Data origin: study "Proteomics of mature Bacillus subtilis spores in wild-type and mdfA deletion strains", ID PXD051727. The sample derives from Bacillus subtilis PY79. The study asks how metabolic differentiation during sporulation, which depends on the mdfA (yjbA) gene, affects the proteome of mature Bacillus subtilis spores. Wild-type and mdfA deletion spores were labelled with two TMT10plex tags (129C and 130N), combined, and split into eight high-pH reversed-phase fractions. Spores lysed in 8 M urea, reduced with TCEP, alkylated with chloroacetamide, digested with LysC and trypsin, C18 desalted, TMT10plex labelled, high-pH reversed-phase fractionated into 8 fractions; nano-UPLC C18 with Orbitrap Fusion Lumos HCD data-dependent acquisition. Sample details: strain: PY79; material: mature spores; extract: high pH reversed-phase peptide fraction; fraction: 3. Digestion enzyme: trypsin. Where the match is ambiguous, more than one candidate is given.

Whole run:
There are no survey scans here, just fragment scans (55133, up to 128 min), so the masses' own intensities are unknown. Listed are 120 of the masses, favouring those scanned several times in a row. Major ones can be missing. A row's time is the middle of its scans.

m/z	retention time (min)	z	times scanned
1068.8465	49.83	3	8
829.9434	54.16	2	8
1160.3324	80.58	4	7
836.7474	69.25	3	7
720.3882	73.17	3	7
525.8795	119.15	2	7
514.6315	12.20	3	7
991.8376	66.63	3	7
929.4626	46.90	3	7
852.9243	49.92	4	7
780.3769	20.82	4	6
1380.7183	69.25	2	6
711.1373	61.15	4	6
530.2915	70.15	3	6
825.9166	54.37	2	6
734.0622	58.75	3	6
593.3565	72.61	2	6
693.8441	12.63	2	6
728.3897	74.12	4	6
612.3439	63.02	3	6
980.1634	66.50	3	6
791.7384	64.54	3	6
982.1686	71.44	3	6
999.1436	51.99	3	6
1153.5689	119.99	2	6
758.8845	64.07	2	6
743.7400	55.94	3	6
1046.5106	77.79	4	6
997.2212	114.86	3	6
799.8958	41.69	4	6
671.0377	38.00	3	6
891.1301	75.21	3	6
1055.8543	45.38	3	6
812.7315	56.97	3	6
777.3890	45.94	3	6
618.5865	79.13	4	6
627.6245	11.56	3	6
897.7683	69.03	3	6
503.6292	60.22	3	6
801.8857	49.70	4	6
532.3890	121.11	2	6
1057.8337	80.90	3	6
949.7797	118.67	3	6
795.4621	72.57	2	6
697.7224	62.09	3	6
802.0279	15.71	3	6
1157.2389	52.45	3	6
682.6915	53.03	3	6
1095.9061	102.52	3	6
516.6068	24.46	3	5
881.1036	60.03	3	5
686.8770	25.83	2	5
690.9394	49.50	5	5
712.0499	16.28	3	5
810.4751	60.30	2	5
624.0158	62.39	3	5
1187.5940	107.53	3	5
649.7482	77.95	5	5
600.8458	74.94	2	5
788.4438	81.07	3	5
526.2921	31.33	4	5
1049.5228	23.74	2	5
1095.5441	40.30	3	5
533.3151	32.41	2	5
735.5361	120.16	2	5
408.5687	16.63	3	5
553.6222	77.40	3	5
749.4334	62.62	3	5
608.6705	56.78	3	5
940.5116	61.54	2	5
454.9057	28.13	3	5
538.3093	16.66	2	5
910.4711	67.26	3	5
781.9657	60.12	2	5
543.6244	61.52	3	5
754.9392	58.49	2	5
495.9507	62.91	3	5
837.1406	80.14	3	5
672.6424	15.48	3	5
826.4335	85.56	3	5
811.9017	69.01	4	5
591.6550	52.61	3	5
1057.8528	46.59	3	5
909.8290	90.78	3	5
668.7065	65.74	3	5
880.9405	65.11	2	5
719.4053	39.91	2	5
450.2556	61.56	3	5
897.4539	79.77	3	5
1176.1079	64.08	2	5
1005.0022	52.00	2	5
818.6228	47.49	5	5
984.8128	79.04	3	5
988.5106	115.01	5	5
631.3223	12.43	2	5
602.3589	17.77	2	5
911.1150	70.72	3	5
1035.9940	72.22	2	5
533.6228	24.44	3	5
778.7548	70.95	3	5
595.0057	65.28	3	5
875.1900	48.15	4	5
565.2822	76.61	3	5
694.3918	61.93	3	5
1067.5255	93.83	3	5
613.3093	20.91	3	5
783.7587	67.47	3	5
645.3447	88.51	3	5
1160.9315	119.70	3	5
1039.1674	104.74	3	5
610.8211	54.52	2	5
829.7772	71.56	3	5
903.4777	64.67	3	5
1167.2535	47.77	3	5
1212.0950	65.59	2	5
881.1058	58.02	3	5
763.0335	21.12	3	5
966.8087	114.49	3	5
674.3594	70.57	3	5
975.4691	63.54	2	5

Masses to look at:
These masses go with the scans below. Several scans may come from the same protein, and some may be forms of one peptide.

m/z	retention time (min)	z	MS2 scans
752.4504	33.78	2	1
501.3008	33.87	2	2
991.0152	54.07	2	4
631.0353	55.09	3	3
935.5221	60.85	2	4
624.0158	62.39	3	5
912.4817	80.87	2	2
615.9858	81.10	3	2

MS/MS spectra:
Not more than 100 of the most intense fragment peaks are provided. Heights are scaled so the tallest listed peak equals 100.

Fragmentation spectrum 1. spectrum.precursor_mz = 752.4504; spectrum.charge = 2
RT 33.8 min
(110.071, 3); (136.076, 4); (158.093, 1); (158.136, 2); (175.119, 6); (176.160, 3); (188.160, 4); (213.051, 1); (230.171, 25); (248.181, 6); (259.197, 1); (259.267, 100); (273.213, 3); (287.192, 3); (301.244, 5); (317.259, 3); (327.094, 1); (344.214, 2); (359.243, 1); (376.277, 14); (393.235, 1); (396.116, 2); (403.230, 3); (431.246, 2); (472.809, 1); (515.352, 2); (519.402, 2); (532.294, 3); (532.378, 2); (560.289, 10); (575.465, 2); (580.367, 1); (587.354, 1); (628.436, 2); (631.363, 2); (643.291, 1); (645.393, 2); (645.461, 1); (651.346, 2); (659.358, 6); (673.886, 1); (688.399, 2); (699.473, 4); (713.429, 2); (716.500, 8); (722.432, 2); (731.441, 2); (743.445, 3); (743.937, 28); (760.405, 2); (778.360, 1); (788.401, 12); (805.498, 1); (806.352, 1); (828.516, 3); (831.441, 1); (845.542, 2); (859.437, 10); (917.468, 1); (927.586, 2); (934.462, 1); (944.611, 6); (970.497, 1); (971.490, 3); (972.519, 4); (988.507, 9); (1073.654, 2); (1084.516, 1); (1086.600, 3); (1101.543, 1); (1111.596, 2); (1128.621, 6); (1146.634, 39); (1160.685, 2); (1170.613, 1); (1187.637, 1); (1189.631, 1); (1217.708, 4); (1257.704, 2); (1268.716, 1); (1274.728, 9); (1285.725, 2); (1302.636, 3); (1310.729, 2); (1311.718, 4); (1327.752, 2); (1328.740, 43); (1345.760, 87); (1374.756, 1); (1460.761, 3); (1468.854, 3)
Candidate: (tmt)-GGSEVEALRK(tmt)
Conf.: very high
Other candidates: none in contention
Protein: Small ribosomal subunit protein uS3 (rpsC, P21465)
Assigned peaks:
ion	m/z
cleaved tag	230.171
a1+	259.197
b1+	287.192
b2+	344.214
y1+	376.277
b3+	431.246
y6++	472.809
y2-NH3+	515.352
a4+	532.294
y2+	532.378
b4+	560.289
y3-NH3+	628.436
a5+	631.363
y3+	645.461
b5+	659.358
y4-NH3+	699.473
y4+	716.500
precursor-H2O++	743.445
precursor-NH3++	743.937
a6+	760.405
b6+	788.401
y5-NH3+	828.516
a7+	831.441
y5+	845.542
b7+	859.437
y6-NH3+	927.586
y6+	944.611
b8+	972.519
y7+	1073.654
b9-NH3+	1111.596
b9+	1128.621
y8+	1160.685
y9+	1217.708

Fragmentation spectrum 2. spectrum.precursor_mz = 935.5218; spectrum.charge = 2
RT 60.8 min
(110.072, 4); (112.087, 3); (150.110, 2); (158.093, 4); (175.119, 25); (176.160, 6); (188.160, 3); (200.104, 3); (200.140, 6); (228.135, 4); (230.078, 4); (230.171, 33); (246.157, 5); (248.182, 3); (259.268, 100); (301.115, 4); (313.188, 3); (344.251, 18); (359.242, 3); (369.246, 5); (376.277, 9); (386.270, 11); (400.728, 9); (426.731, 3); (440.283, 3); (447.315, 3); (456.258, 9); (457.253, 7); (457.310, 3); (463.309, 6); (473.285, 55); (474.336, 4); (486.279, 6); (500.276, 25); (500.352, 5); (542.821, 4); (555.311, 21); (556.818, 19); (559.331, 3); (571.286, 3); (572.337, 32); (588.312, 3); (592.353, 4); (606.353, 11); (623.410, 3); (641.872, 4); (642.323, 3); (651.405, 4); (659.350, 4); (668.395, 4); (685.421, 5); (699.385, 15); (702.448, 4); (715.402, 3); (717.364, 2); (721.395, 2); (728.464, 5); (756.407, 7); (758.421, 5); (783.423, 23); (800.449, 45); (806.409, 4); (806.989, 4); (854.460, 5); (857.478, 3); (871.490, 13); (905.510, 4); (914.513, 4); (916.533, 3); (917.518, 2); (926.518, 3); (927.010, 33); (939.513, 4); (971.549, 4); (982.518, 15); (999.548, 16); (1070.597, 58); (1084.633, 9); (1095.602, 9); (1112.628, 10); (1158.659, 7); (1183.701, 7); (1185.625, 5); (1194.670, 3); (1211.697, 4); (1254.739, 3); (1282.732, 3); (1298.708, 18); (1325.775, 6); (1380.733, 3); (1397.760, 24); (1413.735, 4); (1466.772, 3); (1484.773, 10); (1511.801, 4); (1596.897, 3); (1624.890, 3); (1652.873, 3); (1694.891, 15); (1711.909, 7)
Candidate: (tmt)-RADLDAQLVADNIAR
Conf.: very high
Other candidates: none in contention
Protein: Small ribosomal subunit protein uS3 (rpsC, P21465)
Assigned peaks:
ion	m/z
immonium R-NH3	112.087
y1-NH3+	158.093
y1+	175.119
internal AQ	200.104
internal NI-CO	200.140
internal NI	228.135
internal DN	230.078
cleaved tag	230.171
y2+	246.157
internal ADN	301.115
internal AQL	313.188
y3+	359.242
b1+	386.270
b2-NH3+	440.283
y4-NH3+	456.258
b2+	457.310
y4+	473.285
b7++	500.276
b3-NH3+	555.311
b8++	556.818
y5-NH3+	571.286
b3+	572.337
y5+	588.312
b9++	606.353
b10++	641.872
y6-NH3+	642.323
y6+	659.350
b4-NH3+	668.395
b4+	685.421
b11++	699.385
b12++	756.407
y7+	758.421
b5-NH3+	783.423
b5+	800.449
b6-NH3+	854.460
b6+	871.490
precursor-H2O++	926.518
precursor-NH3++	927.010
a7+	971.549
b7-NH3+	982.518
b7+	999.548
y10+	1070.597
a8+	1084.633
b8-NH3+	1095.602
b8+	1112.628
a9+	1183.701
y11+	1185.625
b9-NH3+	1194.670
b9+	1211.697
a10+	1254.739
b10+	1282.732
y12+	1298.708
b11-NH3+	1380.733
b11+	1397.760
y13+	1413.735
y14-H2O+	1466.772
y14+	1484.773
b12+	1511.801
a13+	1596.897
b13+	1624.890

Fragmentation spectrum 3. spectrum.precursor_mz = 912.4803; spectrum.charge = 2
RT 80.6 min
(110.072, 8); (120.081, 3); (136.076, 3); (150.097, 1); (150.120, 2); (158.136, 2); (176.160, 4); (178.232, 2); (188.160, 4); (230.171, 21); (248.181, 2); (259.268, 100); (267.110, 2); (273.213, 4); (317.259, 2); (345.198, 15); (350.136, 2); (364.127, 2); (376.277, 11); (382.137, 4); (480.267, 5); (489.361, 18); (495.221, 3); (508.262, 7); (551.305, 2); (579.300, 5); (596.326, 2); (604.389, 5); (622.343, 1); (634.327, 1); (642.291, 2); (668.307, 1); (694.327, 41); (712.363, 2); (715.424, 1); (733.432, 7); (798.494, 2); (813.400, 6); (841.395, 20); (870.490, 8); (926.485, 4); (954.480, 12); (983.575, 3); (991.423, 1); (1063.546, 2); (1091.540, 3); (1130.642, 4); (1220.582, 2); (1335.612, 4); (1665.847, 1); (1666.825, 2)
Candidate: (tmt)-DYADFLHEDLK(tmt)
Conf.: very high
Other candidates: none in contention
Protein: Small ribosomal subunit protein uS3 (rpsC, P21465)
Assigned peaks:
ion	m/z
immonium H	110.072
immonium F	120.081
immonium Y	136.076
cleaved tag	230.171
internal HE	267.110
b1+	345.198
internal YAD	350.136
internal HED-H2O	364.127
y1+	376.277
internal HED	382.137
a2+	480.267
y2+	489.361
internal LHED	495.221
b2+	508.262
a3+	551.305
b3+	579.300
y3+	604.389
b9++	668.307
b4+	694.327
y4-H2O+	715.424
y4+	733.432
a5+	813.400
b5+	841.395
y5+	870.490
a6+	926.485
b6+	954.480
y6+	983.575
a7+	1063.546
b7+	1091.540
y7+	1130.642
b8+	1220.582
b9+	1335.612

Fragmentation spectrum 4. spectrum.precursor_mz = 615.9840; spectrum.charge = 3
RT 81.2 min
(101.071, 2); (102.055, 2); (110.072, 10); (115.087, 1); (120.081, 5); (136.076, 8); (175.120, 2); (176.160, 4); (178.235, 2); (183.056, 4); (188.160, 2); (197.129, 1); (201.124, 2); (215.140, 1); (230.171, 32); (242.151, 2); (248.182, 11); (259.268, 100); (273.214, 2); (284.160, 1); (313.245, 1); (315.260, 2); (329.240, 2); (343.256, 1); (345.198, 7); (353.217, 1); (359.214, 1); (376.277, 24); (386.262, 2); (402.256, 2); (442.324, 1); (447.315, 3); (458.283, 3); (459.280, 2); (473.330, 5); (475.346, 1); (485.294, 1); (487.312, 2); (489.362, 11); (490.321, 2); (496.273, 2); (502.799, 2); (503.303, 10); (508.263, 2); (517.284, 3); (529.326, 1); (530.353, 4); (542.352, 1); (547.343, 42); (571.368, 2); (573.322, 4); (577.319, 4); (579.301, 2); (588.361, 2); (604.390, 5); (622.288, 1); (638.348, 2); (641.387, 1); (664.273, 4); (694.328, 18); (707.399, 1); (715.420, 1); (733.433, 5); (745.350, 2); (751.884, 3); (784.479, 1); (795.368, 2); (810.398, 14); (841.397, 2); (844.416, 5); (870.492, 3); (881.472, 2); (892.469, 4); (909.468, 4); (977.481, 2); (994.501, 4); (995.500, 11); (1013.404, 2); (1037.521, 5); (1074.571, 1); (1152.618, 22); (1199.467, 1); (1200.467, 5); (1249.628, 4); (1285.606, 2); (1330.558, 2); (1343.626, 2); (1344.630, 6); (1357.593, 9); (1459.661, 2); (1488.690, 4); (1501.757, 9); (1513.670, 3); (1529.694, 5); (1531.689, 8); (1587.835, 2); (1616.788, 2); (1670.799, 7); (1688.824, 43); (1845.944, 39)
Against scan 3, the neutral mass is about 21.98 Da heavier. Shared peaks include scan 3's b1+, b2+, b3+, b4+, b5+, y1+, y2+ and y3+. Moved by the same mass: that scan's b9+ to 1357.593, y5+ to 892.469, y7+ to 1152.618.
Candidate: (tmt)-DYADFLHEDLK(tmt) + a sodium ion in place of a proton (+21.982 Da) (site open)
Conf.: high
Other candidates: none in contention
Protein: Small ribosomal subunit protein uS3 (rpsC, P21465)
Assigned peaks:
ion	m/z
immonium H	110.072
immonium F	120.081
immonium Y	136.076
cleaved tag	230.171
b1+	345.198
y1+	376.277
y2+	489.362
b2+	508.263
b3+	579.301
y3+	604.390
b4+	694.328
b5+	841.397
y5+	892.469
y7+	1152.618
b9+	1357.593
y10+	1501.757
precursor+	1845.944

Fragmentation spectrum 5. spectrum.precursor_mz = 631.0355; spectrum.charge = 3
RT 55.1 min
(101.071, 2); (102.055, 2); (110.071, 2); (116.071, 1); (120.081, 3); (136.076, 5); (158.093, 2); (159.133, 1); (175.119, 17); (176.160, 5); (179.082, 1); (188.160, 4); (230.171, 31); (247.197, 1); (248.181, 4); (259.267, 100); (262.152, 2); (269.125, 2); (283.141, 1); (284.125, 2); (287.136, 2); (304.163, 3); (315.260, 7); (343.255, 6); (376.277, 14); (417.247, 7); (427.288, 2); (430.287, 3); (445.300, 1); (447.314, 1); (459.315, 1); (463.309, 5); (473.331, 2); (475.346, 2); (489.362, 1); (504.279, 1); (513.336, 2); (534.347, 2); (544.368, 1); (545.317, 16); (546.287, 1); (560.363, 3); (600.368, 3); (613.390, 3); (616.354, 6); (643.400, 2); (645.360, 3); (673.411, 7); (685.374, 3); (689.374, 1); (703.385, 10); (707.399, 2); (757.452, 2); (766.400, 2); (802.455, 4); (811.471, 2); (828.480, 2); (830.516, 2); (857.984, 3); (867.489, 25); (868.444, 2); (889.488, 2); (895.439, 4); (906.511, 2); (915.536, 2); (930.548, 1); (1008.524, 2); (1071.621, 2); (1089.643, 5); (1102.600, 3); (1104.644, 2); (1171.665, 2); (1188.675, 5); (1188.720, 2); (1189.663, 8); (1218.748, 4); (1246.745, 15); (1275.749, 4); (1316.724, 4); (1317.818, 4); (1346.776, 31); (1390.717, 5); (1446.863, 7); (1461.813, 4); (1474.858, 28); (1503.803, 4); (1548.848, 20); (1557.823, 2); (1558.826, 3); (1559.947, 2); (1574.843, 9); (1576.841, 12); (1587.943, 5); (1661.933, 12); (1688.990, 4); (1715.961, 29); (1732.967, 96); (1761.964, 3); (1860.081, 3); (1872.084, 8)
Candidate: (tmt)-LSDASVSK(tmt)VEIER
Conf.: very high
Other candidates: none in contention
Protein: Small ribosomal subunit protein uS3 (rpsC, P21465)
Assigned peaks:
ion	m/z
immonium E	102.055
y1-NH3+	158.093
y1+	175.119
cleaved tag	230.171
y2-NH3+	287.136
y2+	304.163
a1+	315.260
b1+	343.255
y3+	417.247
b2+	430.287
internal VSK(tmt)	544.368
b3+	545.317
y4+	546.287
b4+	616.354
y5+	645.360
b9++	673.411
b5-H2O+	685.374
b5+	703.385
b6+	802.455
b7+	889.488
y7+	1089.643
y8+	1188.720
a8+	1218.748
b8+	1246.745
y9+	1275.749
a10+	1446.863
y11+	1461.813
b10+	1474.858
y12+	1548.848
a11+	1559.947
b11+	1587.943

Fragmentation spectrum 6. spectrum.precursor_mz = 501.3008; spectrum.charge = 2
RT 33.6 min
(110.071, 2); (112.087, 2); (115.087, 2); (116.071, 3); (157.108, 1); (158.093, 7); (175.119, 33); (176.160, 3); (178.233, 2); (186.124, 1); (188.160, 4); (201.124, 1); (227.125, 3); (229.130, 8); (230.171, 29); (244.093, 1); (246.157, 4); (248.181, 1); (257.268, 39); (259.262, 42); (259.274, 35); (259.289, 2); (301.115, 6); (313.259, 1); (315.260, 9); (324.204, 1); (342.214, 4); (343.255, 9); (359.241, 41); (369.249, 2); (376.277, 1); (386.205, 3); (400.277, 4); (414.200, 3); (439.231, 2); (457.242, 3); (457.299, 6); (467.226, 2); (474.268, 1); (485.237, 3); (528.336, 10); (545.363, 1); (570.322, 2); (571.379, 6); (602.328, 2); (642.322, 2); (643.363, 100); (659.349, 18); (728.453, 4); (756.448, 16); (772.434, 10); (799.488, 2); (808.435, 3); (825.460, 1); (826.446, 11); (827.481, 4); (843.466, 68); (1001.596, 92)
Candidate: (tmt)-LGGADIAR
Conf.: very high
Other candidates: none in contention
Protein: Small ribosomal subunit protein uS3 (rpsC, P21465)
Assigned peaks:
ion	m/z
immonium R-NH3	112.087
y1-H2O+	157.108
y1-NH3+	158.093
y1+	175.119
y2-NH3+	229.130
cleaved tag	230.171
internal GAD	244.093
y2+	246.157
internal GGAD	301.115
a1+	315.260
y3-NH3+	342.214
b1+	343.255
y3+	359.241
b2+	400.277
y4-NH3+	457.242
b3+	457.299
y4+	474.268
b4+	528.336
y6+	602.328
y7-NH3+	642.322
b5+	643.363
y7+	659.349
a6+	728.453
b6+	756.448
a7+	799.488
b7+	827.481
precursor+	1001.596

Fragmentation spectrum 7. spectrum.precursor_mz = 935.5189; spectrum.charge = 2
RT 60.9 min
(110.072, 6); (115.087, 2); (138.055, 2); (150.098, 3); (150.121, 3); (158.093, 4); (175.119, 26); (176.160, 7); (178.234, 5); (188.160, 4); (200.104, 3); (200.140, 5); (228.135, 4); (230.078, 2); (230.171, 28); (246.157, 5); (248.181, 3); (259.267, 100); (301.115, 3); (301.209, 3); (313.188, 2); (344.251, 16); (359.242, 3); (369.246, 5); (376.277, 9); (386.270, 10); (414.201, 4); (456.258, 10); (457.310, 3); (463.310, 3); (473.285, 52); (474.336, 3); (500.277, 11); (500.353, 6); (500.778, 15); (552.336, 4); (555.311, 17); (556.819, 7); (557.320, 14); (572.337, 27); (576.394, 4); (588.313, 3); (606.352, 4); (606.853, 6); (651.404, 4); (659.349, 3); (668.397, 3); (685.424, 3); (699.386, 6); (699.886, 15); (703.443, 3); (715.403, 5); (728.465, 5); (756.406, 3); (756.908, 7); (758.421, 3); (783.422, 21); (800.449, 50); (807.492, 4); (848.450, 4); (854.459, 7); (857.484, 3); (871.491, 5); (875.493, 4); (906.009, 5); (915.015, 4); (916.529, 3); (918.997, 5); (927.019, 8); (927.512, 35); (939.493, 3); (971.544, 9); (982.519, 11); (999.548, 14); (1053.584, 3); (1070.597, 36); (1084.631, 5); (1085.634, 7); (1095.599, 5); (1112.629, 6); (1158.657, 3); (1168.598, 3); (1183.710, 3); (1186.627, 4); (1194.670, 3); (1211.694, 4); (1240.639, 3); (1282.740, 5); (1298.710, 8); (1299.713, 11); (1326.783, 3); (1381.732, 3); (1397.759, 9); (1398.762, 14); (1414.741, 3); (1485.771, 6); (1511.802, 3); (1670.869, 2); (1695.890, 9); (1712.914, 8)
Same precursor as scan 2 and at about the same time. Recurring here: that scan's y2+, y3+, y4+, y5+, y6+, y7+, y10+ and y12+.
Candidate: (tmt)-RADLDAQLVADNIAR
Conf.: very high
Other candidates: none in contention
Protein: Small ribosomal subunit protein uS3 (rpsC, P21465)
Assigned peaks:
ion	m/z
y1-NH3+	158.093
y1+	175.119
internal AQ	200.104
internal NI-CO	200.140
internal NI	228.135
internal DN	230.078
cleaved tag	230.171
y2+	246.157
internal ADN	301.115
internal AQL	313.188
y3+	359.242
b1+	386.270
internal ADNI	414.201
y4-NH3+	456.258
b2+	457.310
y4+	473.285
b7++	500.277
b3-NH3+	555.311
b8++	556.819
b3+	572.337
y5+	588.313
b9++	606.352
y6+	659.349
b4-NH3+	668.397
b4+	685.424
b11++	699.386
b12++	756.406
y7+	758.421
b5-NH3+	783.422
b5+	800.449
b6-NH3+	854.459
b6+	871.491
precursor-NH3++	927.019
a7+	971.544
b7-NH3+	982.519
b7+	999.548
y10+	1070.597
a8+	1084.631
a8+ isotope	1085.634
b8-NH3+	1095.599
b8+	1112.629
y11-NH3+	1168.598
a9+	1183.710
b9-NH3+	1194.670
b9+	1211.694
b10+	1282.740
y12+	1298.710
y12+ isotope	1299.713
b11+	1397.759
b11+ isotope	1398.762
b12+	1511.802

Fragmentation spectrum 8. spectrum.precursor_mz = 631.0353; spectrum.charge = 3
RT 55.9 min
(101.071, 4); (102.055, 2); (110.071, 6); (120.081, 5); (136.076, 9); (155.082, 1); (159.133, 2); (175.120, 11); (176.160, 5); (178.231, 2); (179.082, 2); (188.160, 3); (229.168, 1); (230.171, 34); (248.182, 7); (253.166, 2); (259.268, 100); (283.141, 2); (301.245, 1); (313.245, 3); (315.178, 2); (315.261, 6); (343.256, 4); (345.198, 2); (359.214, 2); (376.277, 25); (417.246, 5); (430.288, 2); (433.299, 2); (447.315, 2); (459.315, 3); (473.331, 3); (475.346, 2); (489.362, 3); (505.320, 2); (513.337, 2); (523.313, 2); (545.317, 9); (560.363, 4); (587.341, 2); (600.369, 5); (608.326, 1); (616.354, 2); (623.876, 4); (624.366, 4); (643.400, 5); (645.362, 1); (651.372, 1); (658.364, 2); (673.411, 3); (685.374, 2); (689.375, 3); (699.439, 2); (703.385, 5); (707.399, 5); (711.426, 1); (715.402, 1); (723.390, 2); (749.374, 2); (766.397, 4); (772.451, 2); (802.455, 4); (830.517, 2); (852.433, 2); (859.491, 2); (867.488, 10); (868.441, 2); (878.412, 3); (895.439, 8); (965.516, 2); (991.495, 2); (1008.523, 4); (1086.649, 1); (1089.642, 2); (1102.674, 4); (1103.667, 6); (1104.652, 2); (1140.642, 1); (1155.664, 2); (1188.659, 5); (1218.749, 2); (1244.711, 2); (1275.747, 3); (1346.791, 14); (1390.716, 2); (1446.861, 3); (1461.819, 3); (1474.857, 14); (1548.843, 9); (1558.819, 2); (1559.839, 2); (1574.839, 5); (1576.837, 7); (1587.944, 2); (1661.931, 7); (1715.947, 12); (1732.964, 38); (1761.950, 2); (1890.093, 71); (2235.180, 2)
The same precursor as scan 5. Recurring here: that scan's b11+, y1+, y3+, y5+, y7+, y9+, y11+ and y12+.
Candidate: (tmt)-LSDASVSK(tmt)VEIER
Conf.: very high
Other candidates: none in contention
Protein: Small ribosomal subunit protein uS3 (rpsC, P21465)
Assigned peaks:
ion	m/z
immonium E	102.055
y1+	175.120
cleaved tag	230.171
a1+	315.261
b1+	343.256
y3+	417.246
b2+	430.288
b3+	545.317
b4+	616.354
b8++	623.876
y5+	645.362
b9++	673.411
b5-H2O+	685.374
b5+	703.385
b6+	802.455
y7+	1089.642
y9+	1275.747
y10+	1346.791
a10+	1446.861
y11+	1461.819
b10+	1474.857
y12+	1548.843
b11+	1587.944

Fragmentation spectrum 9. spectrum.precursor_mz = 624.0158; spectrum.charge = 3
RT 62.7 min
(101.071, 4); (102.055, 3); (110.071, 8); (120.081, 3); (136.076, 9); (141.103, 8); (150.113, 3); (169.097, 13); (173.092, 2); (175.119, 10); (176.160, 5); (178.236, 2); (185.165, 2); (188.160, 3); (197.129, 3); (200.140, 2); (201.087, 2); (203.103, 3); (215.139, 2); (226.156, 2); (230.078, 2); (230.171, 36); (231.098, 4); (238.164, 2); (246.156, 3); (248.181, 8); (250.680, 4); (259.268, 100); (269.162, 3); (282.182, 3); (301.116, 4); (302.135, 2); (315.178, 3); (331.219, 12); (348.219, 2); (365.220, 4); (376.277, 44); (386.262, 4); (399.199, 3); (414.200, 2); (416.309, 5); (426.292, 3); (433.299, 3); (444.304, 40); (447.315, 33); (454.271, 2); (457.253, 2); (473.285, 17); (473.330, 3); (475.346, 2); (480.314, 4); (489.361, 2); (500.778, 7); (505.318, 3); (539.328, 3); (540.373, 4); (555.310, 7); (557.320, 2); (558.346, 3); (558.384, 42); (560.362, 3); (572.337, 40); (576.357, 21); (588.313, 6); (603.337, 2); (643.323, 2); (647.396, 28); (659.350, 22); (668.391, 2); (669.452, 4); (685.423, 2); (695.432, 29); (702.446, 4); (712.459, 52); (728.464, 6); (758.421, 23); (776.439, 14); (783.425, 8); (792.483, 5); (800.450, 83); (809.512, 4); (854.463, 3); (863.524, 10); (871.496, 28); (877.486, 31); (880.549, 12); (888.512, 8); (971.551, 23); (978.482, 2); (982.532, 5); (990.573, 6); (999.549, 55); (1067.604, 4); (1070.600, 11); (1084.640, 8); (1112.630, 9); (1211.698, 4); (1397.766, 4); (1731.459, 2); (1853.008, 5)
Same neutral mass as scan 7, at another charge, but 2 min later. Shared peaks include scan 7's b11+, y1+, y2+, y4+, y5+, y6+, y7+ and y10+.
Candidate: (tmt)-RADLDAQLVADNIAR
Conf.: very high
Other candidates: none in contention
Protein: Small ribosomal subunit protein uS3 (rpsC, P21465)
Assigned peaks:
ion	m/z
immonium Q	101.071
y1+	175.119
cleaved tag	230.171
y2+	246.156
internal ADN	301.116
internal ADNI	414.200
y4+	473.285
b3-NH3+	555.310
b3+	572.337
y5+	588.313
y6+	659.350
b4-NH3+	668.391
b4+	685.423
y7+	758.421
b5-NH3+	783.425
b5+	800.450
b6-NH3+	854.463
b6+	871.496
a7+	971.551
b7+	999.549
y10+	1070.600
a8+	1084.640
b8+	1112.630
b9+	1211.698
b11+	1397.766

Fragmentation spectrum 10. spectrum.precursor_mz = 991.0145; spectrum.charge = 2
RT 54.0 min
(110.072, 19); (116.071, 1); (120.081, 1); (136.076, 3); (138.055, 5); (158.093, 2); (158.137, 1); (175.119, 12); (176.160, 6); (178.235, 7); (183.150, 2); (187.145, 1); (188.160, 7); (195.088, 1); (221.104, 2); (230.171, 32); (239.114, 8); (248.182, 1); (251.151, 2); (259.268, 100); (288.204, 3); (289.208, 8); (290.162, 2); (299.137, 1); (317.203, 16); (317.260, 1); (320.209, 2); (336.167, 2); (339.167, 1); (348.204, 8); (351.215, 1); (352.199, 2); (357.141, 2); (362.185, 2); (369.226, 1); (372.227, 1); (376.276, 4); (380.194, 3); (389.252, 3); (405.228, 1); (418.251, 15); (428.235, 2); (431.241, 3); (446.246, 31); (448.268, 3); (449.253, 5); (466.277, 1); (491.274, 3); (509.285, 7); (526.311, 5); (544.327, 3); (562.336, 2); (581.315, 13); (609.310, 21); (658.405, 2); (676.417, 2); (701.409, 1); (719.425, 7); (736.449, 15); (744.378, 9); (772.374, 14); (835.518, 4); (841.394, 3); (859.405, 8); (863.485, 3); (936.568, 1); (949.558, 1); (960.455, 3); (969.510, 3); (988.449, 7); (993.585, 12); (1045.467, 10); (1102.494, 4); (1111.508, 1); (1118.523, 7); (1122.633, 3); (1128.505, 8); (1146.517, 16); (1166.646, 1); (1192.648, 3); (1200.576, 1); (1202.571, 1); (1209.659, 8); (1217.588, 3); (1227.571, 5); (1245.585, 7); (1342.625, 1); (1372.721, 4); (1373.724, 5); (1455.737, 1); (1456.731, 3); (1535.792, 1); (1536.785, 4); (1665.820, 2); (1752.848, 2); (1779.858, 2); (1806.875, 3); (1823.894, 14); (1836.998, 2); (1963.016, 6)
Candidate: (tmt)-SEYYSEGTVPLHTLR
Conf.: very high
Other candidates: none in contention
Protein: Small ribosomal subunit protein uS3 (rpsC, P21465)
Assigned peaks:
ion	m/z
immonium H	110.072
immonium Y	136.076
y1-NH3+	158.093
y1+	175.119
internal HT-H2O	221.104
cleaved tag	230.171
internal HT	239.114
internal LH	251.151
y2+	288.204
a1+	289.208
b1+	317.203
internal PLH	348.204
internal LHT	352.199
y3-NH3+	372.227
y3+	389.252
a2+	418.251
b2-H2O+	428.235
b2+	446.246
internal PLHT	449.253
y4-NH3+	509.285
y4+	526.311
internal PLHTL	562.336
a3+	581.315
b3+	609.310
y6-NH3+	719.425
y6+	736.449
a4+	744.378
b4+	772.374
y7+	835.518
b5-H2O+	841.394
b5+	859.405
y8+	936.568
a6+	960.455
b6+	988.449
y9+	993.585
b7+	1045.467
a8+	1118.523
y10+	1122.633
b8-H2O+	1128.505
b8+	1146.517
y11+	1209.659
a9+	1217.588
b9-H2O+	1227.571
b9+	1245.585
y12+	1372.721
y12+ isotope	1373.724
b11+	1455.737
y13+	1535.792

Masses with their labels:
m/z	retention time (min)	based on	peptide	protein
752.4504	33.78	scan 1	(tmt)-GGSEVEALRK(tmt)	rpsC
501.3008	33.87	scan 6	(tmt)-LGGADIAR	rpsC
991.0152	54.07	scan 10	(tmt)-SEYYSEGTVPLHTLR	rpsC
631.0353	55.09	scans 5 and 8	(tmt)-LSDASVSK(tmt)VEIER	rpsC
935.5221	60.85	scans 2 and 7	(tmt)-RADLDAQLVADNIAR	rpsC
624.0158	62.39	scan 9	(tmt)-RADLDAQLVADNIAR	rpsC
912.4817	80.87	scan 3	(tmt)-DYADFLHEDLK(tmt)	rpsC
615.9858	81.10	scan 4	(tmt)-DYADFLHEDLK(tmt), carrying a sodium ion in place of a proton (+21.982 Da) at an undetermined site	rpsC

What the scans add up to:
- Scans 1, 2, 3, 4, 5, 6, 7, 8, 9 and 10: 6 peptides of Small ribosomal subunit protein uS3 (rpsC, P21465). These scans cover residues 27-37, 46-58, 79-88, 107-121 and 156-178 of its 218 residues.